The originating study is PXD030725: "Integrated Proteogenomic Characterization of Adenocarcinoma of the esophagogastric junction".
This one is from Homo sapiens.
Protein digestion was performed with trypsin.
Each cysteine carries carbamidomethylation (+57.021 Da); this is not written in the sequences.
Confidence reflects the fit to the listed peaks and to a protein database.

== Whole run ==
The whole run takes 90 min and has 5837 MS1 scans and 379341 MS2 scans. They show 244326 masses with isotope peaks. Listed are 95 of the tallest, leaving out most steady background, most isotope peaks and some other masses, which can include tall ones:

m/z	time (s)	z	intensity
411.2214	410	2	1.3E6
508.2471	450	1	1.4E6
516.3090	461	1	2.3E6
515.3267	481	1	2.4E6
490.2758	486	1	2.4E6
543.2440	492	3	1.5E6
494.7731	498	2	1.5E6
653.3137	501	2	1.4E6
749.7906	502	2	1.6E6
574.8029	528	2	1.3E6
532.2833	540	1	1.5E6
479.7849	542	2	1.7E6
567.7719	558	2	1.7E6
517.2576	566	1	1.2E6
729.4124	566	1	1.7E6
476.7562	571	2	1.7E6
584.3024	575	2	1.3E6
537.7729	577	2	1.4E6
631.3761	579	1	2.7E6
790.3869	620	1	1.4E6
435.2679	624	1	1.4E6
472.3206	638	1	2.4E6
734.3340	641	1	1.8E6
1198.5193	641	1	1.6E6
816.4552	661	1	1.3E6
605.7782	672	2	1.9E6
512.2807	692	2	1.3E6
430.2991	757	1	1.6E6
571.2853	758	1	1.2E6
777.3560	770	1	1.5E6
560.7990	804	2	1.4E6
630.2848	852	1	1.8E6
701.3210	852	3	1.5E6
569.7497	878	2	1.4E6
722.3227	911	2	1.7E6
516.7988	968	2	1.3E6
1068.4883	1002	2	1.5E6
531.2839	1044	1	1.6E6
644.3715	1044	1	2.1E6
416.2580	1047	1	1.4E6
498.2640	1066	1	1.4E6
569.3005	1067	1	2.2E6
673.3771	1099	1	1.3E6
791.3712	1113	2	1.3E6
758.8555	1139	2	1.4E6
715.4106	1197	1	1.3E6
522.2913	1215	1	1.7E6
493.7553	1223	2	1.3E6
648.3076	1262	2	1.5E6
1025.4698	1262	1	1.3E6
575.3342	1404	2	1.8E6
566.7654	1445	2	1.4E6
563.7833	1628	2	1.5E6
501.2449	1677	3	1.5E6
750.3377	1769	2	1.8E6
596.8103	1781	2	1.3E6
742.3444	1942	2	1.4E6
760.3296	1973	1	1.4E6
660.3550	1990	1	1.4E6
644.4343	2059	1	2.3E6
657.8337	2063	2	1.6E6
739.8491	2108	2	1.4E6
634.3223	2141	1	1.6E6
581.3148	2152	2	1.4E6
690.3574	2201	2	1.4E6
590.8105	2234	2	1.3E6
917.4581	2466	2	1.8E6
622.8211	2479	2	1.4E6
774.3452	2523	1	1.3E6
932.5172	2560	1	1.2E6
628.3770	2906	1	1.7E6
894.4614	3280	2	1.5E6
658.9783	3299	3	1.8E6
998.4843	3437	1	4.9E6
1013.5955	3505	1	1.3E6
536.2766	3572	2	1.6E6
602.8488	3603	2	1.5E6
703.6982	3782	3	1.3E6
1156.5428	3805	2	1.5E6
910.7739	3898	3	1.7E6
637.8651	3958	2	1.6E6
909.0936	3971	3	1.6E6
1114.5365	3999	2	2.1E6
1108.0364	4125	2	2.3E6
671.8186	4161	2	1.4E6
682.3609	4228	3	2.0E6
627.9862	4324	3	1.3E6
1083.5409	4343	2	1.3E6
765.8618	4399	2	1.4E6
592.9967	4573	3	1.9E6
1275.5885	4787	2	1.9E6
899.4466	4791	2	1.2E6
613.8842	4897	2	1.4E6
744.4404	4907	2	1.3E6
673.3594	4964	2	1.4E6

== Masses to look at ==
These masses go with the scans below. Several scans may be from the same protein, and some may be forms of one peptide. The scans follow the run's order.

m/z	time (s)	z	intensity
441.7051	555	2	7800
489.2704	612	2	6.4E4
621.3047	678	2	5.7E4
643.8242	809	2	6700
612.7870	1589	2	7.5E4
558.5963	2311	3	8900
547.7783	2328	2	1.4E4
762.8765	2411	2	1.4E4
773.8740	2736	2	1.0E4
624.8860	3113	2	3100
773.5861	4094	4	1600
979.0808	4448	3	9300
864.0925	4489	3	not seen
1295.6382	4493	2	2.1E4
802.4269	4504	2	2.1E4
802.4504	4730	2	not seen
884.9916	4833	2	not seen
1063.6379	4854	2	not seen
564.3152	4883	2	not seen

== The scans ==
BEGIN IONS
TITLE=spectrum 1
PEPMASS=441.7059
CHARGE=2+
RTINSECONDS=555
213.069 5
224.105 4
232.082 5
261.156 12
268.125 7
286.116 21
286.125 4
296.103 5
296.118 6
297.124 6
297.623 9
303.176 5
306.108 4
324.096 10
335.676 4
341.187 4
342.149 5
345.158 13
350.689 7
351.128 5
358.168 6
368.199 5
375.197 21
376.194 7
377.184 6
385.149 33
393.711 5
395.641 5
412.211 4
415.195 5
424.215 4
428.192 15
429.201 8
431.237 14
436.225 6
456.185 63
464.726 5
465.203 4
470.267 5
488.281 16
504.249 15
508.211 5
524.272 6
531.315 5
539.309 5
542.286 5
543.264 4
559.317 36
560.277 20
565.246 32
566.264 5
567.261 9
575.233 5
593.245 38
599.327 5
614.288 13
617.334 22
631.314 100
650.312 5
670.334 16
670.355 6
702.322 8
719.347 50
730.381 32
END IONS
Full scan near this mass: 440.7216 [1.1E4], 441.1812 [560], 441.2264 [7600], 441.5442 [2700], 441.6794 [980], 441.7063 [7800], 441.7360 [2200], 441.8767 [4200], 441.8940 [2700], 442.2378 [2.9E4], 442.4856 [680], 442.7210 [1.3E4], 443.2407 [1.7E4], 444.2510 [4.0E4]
Assigned peaks: 261.156 = y2 | 296.103 = a2 | 324.096 = b2 | 345.158 = internal CAL | 358.168 = y3-17 | 375.197 = y3 | 470.267 = y4-18 | 488.281 = y4 | 542.286 = y5-17 | 559.317 = y5 | 702.322 = y6-17 | 719.347 = y6
Possible peptides:
- YCALNNK, 0.99
Protein: GTPase IMAP family member 4 (GIMAP4, Q9NUV9)

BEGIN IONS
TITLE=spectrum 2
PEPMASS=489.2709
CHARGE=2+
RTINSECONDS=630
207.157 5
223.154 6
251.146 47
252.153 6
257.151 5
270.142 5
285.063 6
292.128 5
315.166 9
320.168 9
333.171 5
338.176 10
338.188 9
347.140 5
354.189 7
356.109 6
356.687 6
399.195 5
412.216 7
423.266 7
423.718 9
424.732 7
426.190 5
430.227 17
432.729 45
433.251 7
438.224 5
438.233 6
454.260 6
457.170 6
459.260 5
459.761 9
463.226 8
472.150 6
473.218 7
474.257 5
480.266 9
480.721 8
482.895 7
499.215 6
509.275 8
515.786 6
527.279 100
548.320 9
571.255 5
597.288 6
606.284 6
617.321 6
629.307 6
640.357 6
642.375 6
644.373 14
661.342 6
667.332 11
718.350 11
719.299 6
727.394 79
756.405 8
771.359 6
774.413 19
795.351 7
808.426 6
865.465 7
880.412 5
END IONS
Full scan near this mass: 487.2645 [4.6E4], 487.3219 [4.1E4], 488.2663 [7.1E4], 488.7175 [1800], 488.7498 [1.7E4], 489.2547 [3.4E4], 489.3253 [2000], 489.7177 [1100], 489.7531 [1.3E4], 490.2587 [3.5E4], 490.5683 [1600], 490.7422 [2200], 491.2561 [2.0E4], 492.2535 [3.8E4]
Assigned peaks: 223.154 = a2 | 251.146 = b2 | 315.166 = y3-18 | 320.168 = b3-18 | 333.171 = y3 | 338.188 = b3 | 412.216 = y4-18 | 423.718 = y8-18^2+ | 430.227 = y4 | 432.729 = y8^2+ | 433.251 = b4-18 | 480.266 = p-18^2+ | 509.275 = y5-18 | 527.279 = y5 | 548.320 = b5 | 640.357 = y6 | 727.394 = y7 | 756.405 = b7-18 | 774.413 = b7
Possible peptides:
- IHSLPPEGK, 0.99
Protein: Cytochrome c oxidase subunit 8A, mitochondrial (COX8A, P10176)

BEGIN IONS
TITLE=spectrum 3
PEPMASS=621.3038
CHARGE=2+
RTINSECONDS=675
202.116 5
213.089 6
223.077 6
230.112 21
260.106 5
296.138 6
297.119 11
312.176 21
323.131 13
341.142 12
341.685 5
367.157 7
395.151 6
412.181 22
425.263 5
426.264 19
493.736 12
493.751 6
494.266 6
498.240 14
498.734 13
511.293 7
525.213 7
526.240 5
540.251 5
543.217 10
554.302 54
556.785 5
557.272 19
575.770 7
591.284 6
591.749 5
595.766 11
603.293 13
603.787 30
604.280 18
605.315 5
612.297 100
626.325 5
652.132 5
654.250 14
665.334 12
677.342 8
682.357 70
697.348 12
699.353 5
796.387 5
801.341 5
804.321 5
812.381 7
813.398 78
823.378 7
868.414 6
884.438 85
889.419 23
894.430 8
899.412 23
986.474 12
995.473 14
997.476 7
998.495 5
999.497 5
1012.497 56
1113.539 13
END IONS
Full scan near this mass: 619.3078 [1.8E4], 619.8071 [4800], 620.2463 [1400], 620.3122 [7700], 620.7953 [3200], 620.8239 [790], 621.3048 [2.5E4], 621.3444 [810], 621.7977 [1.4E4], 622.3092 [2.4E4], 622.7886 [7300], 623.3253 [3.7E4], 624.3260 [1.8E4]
Assigned peaks: 202.116 = a2 | 213.089 = b2-17 | 230.112 = b2 | 260.106 = internal MQ | 312.176 = y2 | 341.142 = b3-17 | 341.685 = y5^2+ | 412.181 = b4-17 | 425.263 = y3 | 498.240 = y8-17^2+ | 543.217 = b5-17 | 554.302 = y4 | 557.272 = y9^2+ | 612.297 = p-18^2+ | 665.334 = y5-17 | 682.357 = y5 | 813.398 = y6 | 884.438 = y7 | 995.473 = y8-17 | 1012.497 = y8 | 1113.539 = y9
Possible peptides:
- QTQAMQELHR, 0.99
Protein: GTPase IMAP family member 4 (GIMAP4, Q9NUV9)

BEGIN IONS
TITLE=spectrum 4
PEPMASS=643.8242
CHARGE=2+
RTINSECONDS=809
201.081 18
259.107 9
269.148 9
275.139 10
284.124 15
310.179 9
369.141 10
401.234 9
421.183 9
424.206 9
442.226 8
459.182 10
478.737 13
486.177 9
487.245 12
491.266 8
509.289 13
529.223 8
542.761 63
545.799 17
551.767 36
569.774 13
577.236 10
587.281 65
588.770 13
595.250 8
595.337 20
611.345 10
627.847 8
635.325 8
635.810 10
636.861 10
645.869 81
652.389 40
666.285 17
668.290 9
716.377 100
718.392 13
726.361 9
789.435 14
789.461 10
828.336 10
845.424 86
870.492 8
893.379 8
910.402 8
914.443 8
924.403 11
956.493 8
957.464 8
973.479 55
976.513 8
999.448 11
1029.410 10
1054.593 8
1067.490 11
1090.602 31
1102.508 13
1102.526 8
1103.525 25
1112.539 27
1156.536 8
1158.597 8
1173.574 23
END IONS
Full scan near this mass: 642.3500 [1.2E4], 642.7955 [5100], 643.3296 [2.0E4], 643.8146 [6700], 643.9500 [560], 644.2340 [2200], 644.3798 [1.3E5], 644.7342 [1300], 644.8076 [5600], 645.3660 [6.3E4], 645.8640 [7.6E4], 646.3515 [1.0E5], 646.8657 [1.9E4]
Assigned peaks: 442.226 = b4 | 478.737 = y8-17^2+ | 487.245 = y8^2+ | 491.266 = y4-17 | 542.761 = y9-18^2+ | 551.767 = y9^2+ | 587.281 = y10^2+ | 635.325 = p-17^2+ | 716.377 = y6 | 845.424 = y7 | 924.403 = b8-18 | 973.479 = y8 | 1102.526 = y9 | 1112.539 = b10 | 1156.536 = y10-17 | 1173.574 = y10
Possible peptides:
- LAEQEAHYAVR, 0.99
Protein: GTPase IMAP family member 4 (GIMAP4, Q9NUV9)

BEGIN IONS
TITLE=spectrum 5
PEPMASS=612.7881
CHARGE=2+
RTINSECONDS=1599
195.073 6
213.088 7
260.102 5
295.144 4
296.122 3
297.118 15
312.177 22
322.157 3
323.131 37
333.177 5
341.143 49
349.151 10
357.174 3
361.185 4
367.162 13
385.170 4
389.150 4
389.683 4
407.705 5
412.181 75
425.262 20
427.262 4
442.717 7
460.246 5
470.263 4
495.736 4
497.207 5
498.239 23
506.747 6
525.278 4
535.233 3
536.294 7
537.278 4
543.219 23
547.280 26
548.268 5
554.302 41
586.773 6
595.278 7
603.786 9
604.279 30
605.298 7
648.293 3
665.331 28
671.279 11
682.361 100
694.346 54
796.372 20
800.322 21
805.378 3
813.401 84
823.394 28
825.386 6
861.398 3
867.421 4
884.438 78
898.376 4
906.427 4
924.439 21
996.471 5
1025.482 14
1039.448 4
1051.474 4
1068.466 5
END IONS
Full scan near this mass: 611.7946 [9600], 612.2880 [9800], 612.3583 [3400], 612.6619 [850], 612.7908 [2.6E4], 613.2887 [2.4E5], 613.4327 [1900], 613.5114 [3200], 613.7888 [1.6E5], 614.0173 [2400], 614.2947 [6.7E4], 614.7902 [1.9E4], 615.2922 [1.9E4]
Against scan 3, the neutral mass is about 17.03 Da lighter. Shared peaks include scan 3's y2, y3, y4, y5, y6 and y7.
Assigned peaks: 195.073 = b2-18 | 213.088 = b2 | 312.177 = y2 | 323.131 = b3-18 | 341.143 = b3 | 389.150 = internal MQE | 412.181 = b4 | 425.262 = y3 | 498.239 = y8-17^2+ | 506.747 = y8^2+ | 536.294 = y4-18 | 537.278 = y4-17 | 543.219 = b5 | 548.268 = y9-18^2+ | 554.302 = y4 | 603.786 = p-18^2+ | 604.279 = p-17^2+ | 665.331 = y5-17 | 671.279 = b6 | 682.361 = y5 | 796.372 = y6-17 | 800.322 = b7 | 813.401 = y6 | 884.438 = y7
Possible peptides:
- [-17.0265]-QTQAMQELHR, 0.99
Protein: GTPase IMAP family member 4 (GIMAP4, Q9NUV9)
Apparently also in the isolation window: EATTEFSVDAR/2 at m/z 613.28, with 460.246 = y4 | 547.280 = y5 | 694.346 = y6 | 823.394 = y7 | 924.439 = y8 | 1025.482 = y9

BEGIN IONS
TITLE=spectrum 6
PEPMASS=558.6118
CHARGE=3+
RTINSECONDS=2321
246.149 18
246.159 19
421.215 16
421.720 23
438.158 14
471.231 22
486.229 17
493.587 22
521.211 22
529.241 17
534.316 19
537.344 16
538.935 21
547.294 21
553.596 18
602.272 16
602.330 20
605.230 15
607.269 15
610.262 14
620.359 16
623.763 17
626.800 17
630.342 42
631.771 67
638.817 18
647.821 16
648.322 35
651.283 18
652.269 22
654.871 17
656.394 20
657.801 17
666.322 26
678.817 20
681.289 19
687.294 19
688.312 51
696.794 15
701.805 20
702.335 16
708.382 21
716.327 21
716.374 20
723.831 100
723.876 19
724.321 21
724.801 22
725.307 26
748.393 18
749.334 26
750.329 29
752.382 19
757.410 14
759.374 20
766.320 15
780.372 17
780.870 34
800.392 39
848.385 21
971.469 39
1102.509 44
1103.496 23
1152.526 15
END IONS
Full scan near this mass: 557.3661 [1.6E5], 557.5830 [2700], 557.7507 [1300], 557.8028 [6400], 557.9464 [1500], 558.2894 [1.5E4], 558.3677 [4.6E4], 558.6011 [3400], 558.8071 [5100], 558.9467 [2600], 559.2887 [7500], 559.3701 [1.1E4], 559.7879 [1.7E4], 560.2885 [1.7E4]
Assigned peaks: nothing assigned
Possible peptides: no peptide assigned

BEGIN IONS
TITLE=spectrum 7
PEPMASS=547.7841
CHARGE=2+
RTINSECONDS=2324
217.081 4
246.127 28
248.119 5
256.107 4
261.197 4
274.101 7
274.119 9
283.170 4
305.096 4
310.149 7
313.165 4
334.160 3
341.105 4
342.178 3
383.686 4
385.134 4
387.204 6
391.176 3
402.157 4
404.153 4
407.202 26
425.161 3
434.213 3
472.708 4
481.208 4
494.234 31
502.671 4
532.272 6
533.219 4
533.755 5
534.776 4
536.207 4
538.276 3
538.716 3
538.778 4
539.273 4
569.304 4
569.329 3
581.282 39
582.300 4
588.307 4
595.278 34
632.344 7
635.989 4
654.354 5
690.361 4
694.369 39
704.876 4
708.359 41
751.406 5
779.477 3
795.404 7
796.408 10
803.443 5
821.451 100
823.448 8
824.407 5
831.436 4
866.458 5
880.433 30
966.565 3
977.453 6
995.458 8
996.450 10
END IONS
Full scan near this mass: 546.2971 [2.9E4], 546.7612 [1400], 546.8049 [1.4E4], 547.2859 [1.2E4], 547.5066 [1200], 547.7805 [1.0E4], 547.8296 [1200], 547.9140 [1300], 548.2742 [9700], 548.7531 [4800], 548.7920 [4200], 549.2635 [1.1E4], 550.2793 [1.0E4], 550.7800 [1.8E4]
Assigned peaks: 246.127 = a2 | 256.107 = b2-18 | 274.119 = b2 | 310.149 = y3 | 387.204 = b3 | 407.202 = y4 | 494.234 = y5 | 538.778 = p-18^2+ | 539.273 = p-17^2+ | 595.278 = y6 | 690.361 = y7-18 | 708.359 = y7 | 803.443 = y8-18 | 821.451 = y8
Possible peptides:
- CILLTSPGPH, 0.99
Protein: GTPase IMAP family member 4 (GIMAP4, Q9NUV9)

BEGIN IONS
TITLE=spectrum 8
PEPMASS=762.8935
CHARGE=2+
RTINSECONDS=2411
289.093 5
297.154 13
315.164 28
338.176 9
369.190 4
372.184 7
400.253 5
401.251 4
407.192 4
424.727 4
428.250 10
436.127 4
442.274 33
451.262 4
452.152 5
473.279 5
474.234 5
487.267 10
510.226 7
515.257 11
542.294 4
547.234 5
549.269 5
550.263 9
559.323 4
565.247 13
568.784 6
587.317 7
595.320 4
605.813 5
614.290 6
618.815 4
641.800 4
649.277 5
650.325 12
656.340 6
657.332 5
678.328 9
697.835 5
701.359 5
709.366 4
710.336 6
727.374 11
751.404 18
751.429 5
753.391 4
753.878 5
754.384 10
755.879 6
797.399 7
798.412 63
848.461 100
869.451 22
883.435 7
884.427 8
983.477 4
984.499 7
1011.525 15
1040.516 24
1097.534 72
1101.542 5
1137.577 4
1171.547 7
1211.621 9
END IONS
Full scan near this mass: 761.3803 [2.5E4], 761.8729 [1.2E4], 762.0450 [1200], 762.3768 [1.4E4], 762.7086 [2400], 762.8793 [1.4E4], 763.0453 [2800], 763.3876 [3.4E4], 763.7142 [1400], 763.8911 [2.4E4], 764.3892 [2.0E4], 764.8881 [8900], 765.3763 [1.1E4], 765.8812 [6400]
Assigned peaks: 297.154 = b3-18 | 315.164 = b3 | 338.176 = y2 | 372.184 = internal SNIG | 400.253 = a4 | 428.250 = b4 | 451.262 = y3 | 542.294 = b6 | 549.269 = y10^2+ | 605.813 = y11^2+ | 656.340 = b7 | 697.835 = y13-17^2+ | 701.359 = y5 | 709.366 = b8-18 | 710.336 = b8-17 | 727.374 = b8 | 753.878 = p-18^2+ | 754.384 = p-17^2+ | 798.412 = y6 | 869.451 = y7 | 983.477 = y8 | 1040.516 = y9 | 1097.534 = y10
Possible peptides:
- ISNIGGNAPSYIYR, 0.99
Protein: Translation initiation factor eIF2B subunit beta (EIF2B2, P49770)

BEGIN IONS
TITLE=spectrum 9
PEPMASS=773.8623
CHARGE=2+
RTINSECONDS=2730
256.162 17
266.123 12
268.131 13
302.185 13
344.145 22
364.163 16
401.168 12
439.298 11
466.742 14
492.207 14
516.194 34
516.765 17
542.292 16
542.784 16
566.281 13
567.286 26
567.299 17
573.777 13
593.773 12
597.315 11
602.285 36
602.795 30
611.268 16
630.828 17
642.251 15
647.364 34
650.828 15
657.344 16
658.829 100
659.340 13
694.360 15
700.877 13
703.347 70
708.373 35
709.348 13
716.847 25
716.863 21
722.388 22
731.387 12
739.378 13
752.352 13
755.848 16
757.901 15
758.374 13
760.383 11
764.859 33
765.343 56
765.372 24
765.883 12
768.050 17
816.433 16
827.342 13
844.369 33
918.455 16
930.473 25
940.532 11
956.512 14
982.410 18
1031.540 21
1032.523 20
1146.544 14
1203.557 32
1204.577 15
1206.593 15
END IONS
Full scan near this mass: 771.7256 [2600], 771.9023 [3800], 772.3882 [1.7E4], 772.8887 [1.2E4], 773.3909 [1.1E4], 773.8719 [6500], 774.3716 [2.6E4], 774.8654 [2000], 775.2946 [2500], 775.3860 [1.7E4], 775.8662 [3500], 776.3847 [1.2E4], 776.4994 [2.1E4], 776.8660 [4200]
Assigned peaks: 344.145 = b3 | 401.168 = b4 | 516.194 = b5 | 566.281 = y4 | 573.777 = y9^2+ | 593.773 = y10-17^2+ | 602.285 = y10^2+ | 658.829 = y11^2+ | 703.347 = y5 | 764.859 = p-18^2+ | 765.343 = p-17^2+ | 816.433 = y6 | 827.342 = b8-17 | 844.369 = b8 | 930.473 = y7 | 1031.540 = y8 | 1146.544 = y9 | 1203.557 = y10
Possible peptides:
- DDLGDTNLHDYLR, 0.99
Protein: GTPase IMAP family member 4 (GIMAP4, Q9NUV9)

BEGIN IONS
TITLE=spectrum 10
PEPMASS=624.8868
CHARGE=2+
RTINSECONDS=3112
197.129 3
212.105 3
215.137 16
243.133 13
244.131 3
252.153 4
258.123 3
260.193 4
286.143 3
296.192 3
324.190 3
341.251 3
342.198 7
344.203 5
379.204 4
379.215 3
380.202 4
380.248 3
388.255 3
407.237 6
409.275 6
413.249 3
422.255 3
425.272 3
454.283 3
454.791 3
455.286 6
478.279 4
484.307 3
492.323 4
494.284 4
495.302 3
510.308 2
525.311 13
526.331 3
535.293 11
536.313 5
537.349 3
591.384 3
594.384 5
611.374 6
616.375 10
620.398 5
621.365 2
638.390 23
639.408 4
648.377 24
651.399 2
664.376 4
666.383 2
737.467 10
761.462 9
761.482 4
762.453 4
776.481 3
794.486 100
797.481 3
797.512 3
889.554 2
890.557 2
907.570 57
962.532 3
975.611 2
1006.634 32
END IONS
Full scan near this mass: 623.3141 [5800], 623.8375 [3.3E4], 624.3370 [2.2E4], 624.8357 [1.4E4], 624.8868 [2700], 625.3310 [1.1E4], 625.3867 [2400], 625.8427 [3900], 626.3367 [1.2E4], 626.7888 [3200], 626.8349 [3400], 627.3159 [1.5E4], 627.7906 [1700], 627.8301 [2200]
Assigned peaks: 215.137 = a2 | 243.133 = b2 | 260.193 = y2 | 324.190 = b3-18 | 342.198 = b3 | 379.204 = internal LHQ | 388.255 = y3 | 407.237 = internal GVLH | 422.255 = b8-18^2+ | 454.283 = y8^2+ | 455.286 = b4 | 478.279 = internal VLHQ | 525.311 = y4 | 611.374 = b6 | 616.375 = p-17^2+ | 621.365 = y5-17 | 638.390 = y5 | 737.467 = y6 | 794.486 = y7 | 890.557 = y8-17 | 907.570 = y8 | 1006.634 = y9
Possible peptides:
- EIVIGVLHQLK, 0.99
Protein: Max-like protein X (MLX, Q9UH92)

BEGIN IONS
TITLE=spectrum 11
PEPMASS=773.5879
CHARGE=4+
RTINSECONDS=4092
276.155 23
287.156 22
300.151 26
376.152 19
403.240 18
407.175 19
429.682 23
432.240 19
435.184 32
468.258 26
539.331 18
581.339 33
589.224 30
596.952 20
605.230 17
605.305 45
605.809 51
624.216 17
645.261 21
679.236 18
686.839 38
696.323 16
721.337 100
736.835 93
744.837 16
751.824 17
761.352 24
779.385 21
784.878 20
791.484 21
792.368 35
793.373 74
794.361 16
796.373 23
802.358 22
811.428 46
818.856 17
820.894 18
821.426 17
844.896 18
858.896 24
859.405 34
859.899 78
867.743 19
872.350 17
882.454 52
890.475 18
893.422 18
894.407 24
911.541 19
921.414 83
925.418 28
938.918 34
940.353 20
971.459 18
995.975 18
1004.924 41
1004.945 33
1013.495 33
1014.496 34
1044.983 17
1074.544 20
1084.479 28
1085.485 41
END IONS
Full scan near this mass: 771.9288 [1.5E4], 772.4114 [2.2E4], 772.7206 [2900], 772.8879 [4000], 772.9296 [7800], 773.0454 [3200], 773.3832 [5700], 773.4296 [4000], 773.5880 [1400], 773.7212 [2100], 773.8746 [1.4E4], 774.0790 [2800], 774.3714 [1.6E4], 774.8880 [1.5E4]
Assigned peaks: 468.258 = b4 | 581.339 = b5 | 721.337 = y5 | 736.835 = b12^2+ | 784.878 = b13-17^2+ | 792.368 = y6 | 793.373 = b13^2+ | 811.428 = b7 | 858.896 = b14^2+ | 859.405 = b14^2+ isotope | 921.414 = y7 | 938.918 = b15^2+ | 971.459 = b8 | 1084.479 = y8
Possible peptides:
- RVPDITECKEEDIMCMYEAEMQWK, 0.99
Protein: NADH dehydrogenase [ubiquinone] 1 beta subcomplex subunit 10 (NDUFB10, O96000)

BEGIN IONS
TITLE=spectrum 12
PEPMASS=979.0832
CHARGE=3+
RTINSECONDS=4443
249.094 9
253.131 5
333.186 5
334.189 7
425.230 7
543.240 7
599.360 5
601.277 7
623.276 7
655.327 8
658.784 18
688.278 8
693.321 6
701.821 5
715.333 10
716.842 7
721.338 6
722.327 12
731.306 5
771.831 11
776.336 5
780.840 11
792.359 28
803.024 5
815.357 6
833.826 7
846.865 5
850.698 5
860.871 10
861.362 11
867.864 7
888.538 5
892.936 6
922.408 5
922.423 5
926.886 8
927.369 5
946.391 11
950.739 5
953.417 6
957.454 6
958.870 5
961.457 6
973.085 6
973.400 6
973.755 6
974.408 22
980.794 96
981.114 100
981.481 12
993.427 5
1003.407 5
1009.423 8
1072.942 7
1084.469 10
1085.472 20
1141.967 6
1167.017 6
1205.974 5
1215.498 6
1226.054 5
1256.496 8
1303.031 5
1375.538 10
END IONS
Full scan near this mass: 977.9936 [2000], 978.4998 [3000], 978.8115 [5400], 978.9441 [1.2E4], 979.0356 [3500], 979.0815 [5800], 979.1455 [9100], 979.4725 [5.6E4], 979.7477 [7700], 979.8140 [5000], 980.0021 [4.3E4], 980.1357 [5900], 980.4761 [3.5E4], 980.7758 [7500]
Relative to scan 11, this peptide measures about 156.09 Da lighter. Recurring here: that scan's y5, y6 and y8. Shifted by that mass, divided by the ion's charge: scan 11's b7 to 655.327 (b6 here), b8 to 815.357 (b7 here), b12^2+ to 658.784 (b11^2+ here), b13^2+ to 715.333 (b12^2+ here), b14^2+ to 780.840 (b13^2+ here).
Assigned peaks: 333.186 = y2 | 601.277 = b10^2+ | 655.327 = b6 | 658.784 = b11^2+ | 688.278 = y10^2+ | 715.333 = b12^2+ | 721.338 = y5 | 771.831 = b13-18^2+ | 780.840 = b13^2+ | 792.359 = y6 | 815.357 = b7 | 860.871 = b14^2+ | 867.864 = y13^2+ | 973.085 = p-18^3+ | 973.400 = p-17^3+ | 1084.469 = y8 | 1215.498 = y9 | 1375.538 = y10
Possible peptides:
- VPDITECKEEDIMCMYEAEMQWK, 0.99
Protein: NADH dehydrogenase [ubiquinone] 1 beta subcomplex subunit 10 (NDUFB10, O96000)

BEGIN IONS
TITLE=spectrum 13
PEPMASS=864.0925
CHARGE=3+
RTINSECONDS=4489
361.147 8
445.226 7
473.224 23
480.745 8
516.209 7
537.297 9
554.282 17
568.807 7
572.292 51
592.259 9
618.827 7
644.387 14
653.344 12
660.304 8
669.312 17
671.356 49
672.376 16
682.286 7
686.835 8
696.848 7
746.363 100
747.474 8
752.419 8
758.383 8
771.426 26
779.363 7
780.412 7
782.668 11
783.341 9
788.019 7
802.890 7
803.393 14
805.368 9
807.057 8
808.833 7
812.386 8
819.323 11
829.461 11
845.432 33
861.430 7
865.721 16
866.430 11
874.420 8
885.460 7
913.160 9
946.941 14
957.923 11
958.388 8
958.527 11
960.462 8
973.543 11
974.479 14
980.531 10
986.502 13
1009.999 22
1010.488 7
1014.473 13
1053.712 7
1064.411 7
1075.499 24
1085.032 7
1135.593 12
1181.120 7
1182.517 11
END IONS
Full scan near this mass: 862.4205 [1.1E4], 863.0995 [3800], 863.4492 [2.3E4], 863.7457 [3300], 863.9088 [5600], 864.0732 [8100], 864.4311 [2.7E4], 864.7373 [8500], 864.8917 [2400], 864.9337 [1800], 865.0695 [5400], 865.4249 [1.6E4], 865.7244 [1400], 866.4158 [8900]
Assigned peaks: 445.226 = a4 | 473.224 = b4 | 554.282 = b5-18 | 572.292 = b5 | 653.344 = b6-18 | 660.304 = y12-18^2+ | 669.312 = y12^2+ | 671.356 = b6 | 746.363 = y7 | 752.419 = b7-18 | 802.890 = y15^2+ | 845.432 = y8 | 885.460 = b8 | 960.462 = y18^2+ | 974.479 = y9 | 986.502 = b9 | 1009.999 = y19^2+
Possible peptides:
- ETELVVVDTPGIFDTEVPNAETSK, 0.90
Protein: GTPase IMAP family member 4 (GIMAP4, Q9NUV9)

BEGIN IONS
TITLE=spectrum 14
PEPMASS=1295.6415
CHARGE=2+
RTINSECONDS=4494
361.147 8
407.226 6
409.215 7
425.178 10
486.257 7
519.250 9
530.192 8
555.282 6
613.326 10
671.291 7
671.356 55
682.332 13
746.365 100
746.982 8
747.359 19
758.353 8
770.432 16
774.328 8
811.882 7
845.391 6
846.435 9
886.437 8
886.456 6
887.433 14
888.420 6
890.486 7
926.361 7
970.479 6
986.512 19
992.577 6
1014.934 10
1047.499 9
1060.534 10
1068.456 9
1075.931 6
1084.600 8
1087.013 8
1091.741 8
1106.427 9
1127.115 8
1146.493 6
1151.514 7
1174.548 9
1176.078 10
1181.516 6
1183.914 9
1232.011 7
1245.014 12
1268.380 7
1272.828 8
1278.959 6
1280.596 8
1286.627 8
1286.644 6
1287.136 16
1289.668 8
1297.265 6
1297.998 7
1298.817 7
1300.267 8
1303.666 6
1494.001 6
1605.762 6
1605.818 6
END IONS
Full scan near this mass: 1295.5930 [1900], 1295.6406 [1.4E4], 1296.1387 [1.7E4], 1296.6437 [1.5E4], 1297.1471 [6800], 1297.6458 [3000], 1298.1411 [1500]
Same neutral mass as scan 13, at another charge and at about the same time. Shared peaks include scan 13's b6, b9 and y7.
Assigned peaks: 671.356 = b6 | 746.365 = y7 | 770.432 = b7 | 986.512 = b9 | 1286.644 = p-18^2+ | 1287.136 = p-17^2+
Possible peptides:
- ETELVVVDTPGIFDTEVPNAETSK, 0.60
- something else, 0.40
Protein: GTPase IMAP family member 4 (GIMAP4, Q9NUV9), if the peptide is right

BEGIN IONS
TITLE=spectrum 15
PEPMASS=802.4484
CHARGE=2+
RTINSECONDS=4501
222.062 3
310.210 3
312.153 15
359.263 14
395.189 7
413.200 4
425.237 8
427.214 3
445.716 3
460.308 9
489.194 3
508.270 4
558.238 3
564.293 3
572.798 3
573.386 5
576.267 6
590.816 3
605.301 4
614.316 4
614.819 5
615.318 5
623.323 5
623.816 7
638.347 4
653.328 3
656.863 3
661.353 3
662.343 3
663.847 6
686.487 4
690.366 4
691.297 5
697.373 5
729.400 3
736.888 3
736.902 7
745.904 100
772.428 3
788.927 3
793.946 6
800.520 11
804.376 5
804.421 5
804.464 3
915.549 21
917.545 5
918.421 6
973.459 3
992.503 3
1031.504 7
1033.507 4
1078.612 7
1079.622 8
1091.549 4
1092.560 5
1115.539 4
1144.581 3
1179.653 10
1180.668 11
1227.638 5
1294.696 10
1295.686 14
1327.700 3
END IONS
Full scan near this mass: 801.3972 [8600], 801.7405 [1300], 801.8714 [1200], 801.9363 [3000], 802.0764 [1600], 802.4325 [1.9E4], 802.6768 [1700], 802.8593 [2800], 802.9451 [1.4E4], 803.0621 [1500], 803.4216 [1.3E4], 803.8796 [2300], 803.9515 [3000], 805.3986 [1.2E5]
Assigned peaks: 460.308 = y4 | 573.386 = y5 | 686.487 = y6 | 793.946 = p-17^2+ | 918.421 = b8 | 1031.504 = b9 | 1144.581 = b10 | 1327.700 = b12-17
Possible peptides:
- GVQELFDEILLSLK, 0.60
- something else, 0.40
Protein: Uncharacterized protein KIAA0825 (KIAA0825, Q8IV33), if the peptide is right

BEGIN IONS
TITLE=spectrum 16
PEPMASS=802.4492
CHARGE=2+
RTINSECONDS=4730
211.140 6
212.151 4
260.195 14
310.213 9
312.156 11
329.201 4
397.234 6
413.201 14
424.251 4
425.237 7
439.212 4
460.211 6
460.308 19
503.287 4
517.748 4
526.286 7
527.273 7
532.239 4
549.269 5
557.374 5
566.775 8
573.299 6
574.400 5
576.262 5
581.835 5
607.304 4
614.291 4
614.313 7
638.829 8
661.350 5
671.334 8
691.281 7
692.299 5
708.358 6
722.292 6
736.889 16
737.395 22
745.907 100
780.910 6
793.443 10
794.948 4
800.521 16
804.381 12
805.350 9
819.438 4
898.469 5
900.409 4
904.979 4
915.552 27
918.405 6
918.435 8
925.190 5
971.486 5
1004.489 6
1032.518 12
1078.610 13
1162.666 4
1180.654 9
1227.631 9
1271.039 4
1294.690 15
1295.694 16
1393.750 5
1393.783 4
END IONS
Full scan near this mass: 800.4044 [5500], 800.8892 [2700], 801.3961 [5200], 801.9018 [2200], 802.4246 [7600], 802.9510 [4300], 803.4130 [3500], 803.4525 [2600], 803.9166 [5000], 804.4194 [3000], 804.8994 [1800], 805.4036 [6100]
Assigned peaks: 211.140 = b2 | 260.195 = y2 | 310.213 = b3 | 312.156 = internal PVD | 413.201 = internal PVDT | 425.237 = b4 | 460.308 = y4 | 526.286 = b5 | 576.262 = internal PVDTY | 638.829 = y11-17^2+ | 671.334 = b6-18 | 736.889 = y13-17^2+ | 737.395 = y13-17^2+ isotope | 793.443 = p-17^2+ | 800.521 = y7 | 900.409 = b8-17 | 1227.631 = b11-17
Possible peptides:
- IPVDTYNNILTVLK with an M+1 precursor, 0.75
- something else, 0.25
Protein: Vacuolar protein sorting-associated protein 35 (VPS35, Q96QK1), if the peptide is right

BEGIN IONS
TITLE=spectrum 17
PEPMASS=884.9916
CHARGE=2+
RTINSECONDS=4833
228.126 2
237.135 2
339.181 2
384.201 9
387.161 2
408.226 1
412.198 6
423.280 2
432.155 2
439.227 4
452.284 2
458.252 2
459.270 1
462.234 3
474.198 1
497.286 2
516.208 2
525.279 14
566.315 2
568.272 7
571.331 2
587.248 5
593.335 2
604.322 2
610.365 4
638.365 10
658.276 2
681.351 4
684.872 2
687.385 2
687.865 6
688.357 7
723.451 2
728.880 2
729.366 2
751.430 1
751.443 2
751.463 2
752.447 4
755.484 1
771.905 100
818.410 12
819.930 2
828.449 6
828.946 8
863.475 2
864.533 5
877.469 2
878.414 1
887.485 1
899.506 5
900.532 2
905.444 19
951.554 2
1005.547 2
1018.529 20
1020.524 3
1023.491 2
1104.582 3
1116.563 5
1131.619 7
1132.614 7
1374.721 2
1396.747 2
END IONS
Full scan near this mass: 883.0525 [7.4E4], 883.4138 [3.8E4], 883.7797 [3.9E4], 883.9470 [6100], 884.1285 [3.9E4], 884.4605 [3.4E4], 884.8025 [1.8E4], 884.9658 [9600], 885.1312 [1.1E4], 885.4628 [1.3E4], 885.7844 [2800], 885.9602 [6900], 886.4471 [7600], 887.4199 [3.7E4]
Assigned peaks: 412.198 = internal PAGW | 439.227 = y3 | 452.284 = b5 | 525.279 = internal PAGWI | 566.315 = y9^2+ | 568.272 = y4 | 638.365 = b6 | 681.351 = y5 | 687.865 = y11^2+ | 723.451 = a7 | 751.443 = b7 | 771.905 = y13^2+ | 818.410 = y6 | 819.930 = y14-17^2+ | 828.449 = y14^2+ | 828.946 = y14^2+ isotope | 864.533 = b8 | 905.444 = y7 | 951.554 = b9 | 1018.529 = y8 | 1131.619 = y9 | 1132.614 = y9 isotope | 1374.721 = y11
Possible peptides:
- LLPAGWILSHLETYR, 0.99
Protein: Cytochrome c oxidase subunit 8A, mitochondrial (COX8A, P10176)

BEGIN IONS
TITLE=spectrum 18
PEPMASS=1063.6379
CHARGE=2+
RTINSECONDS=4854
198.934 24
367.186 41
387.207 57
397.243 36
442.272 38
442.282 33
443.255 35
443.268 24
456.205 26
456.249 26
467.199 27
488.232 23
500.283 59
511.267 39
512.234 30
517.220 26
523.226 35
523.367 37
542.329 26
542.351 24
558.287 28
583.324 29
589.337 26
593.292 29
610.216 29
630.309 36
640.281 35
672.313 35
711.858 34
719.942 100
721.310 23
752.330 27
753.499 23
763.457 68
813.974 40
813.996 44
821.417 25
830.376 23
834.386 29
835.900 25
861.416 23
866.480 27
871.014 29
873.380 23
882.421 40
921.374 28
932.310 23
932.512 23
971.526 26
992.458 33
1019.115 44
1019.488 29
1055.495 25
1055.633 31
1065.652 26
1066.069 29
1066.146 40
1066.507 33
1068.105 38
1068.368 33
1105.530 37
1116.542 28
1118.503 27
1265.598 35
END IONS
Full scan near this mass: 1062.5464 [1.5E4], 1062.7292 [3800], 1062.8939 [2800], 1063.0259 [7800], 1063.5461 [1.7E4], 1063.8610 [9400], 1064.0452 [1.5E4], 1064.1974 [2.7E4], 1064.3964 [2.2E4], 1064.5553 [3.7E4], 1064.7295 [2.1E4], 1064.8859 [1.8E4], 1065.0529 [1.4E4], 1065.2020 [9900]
Assigned peaks: 387.207 = b3 | 442.282 = y4 | 500.283 = b4 | 583.324 = b5-18 | 719.942 = y14^2+ | 753.499 = y7 | 763.457 = y15^2+ | 813.996 = y16^2+
Possible peptides:
- CILLTSPGPHALLLVVPLGR, 0.90
Protein: GTPase IMAP family member 4 (GIMAP4, Q9NUV9)

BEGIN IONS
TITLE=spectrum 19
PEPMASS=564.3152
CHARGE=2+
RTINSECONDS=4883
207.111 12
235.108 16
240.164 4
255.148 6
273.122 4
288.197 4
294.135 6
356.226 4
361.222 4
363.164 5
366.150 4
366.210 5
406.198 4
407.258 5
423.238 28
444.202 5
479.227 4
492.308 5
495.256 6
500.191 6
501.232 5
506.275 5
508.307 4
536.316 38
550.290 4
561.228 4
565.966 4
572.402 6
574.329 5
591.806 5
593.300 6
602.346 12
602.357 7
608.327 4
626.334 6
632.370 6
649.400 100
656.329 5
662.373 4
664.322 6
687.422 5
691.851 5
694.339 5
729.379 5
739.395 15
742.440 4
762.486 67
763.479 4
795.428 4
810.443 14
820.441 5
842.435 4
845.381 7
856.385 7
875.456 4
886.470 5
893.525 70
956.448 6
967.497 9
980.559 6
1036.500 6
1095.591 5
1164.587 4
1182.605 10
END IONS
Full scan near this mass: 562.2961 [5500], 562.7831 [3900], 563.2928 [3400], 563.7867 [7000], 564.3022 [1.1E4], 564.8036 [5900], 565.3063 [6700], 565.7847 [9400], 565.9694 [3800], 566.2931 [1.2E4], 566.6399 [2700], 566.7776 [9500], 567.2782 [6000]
Assigned peaks: 207.111 = a2 | 235.108 = b2 | 366.150 = b3 | 423.238 = y3 | 479.227 = b4 | 536.316 = y4 | 632.370 = y5-17 | 649.400 = y5 | 762.486 = y6 | 893.525 = y7
Possible peptides:
- SFMILIFTR, 0.99
Protein: GTPase IMAP family member 4 (GIMAP4, Q9NUV9)

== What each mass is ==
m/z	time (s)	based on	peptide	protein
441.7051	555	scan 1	YCALNNK	GIMAP4
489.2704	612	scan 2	IHSLPPEGK	COX8A
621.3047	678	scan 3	QTQAMQELHR	GIMAP4
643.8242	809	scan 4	LAEQEAHYAVR	GIMAP4
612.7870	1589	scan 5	[-17.0265]-QTQAMQELHR	GIMAP4
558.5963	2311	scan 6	unknown	-
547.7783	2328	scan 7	CILLTSPGPH	GIMAP4
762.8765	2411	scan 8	ISNIGGNAPSYIYR	EIF2B2
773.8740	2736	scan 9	DDLGDTNLHDYLR	GIMAP4
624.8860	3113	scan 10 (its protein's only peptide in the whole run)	EIVIGVLHQLK	MLX (rests on one peptide)
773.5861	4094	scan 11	RVPDITECKEEDIMCMYEAEMQWK	NDUFB10
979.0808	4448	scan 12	VPDITECKEEDIMCMYEAEMQWK	NDUFB10
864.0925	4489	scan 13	ETELVVVDTPGIFDTEVPNAETSK	GIMAP4
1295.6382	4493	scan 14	ETELVVVDTPGIFDTEVPNAETSK (uncertain)	GIMAP4, if the peptide is right
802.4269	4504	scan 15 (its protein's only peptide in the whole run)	GVQELFDEILLSLK (uncertain)	KIAA0825, if the peptide is right (rests on one peptide)
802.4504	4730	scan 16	IPVDTYNNILTVLK with an M+1 precursor (uncertain)	VPS35, if the peptide is right
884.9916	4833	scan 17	LLPAGWILSHLETYR	COX8A
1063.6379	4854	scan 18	CILLTSPGPHALLLVVPLGR	GIMAP4
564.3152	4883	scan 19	SFMILIFTR	GIMAP4

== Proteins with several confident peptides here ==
- Scans 1, 3, 4, 5, 7, 9, 13, 18 and 19: 8 peptides of GTPase IMAP family member 4 (GIMAP4, Q9NUV9). These scans cover residues 78-101, 106-125, 147-155, 157-169, 186-192, 236-245 and 283-293 of its 329 residues. Scan 14 may belong here too.
- Scans 2 and 17: 2 peptides of Cytochrome c oxidase subunit 8A, mitochondrial (COX8A, P10176). These scans cover residues 26-34 and 52-66 of its 69 residues.
- Scans 11 and 12: 2 peptides of NADH dehydrogenase [ubiquinone] 1 beta subcomplex subunit 10 (NDUFB10, O96000). These scans cover residues 64-87 of its 172 residues.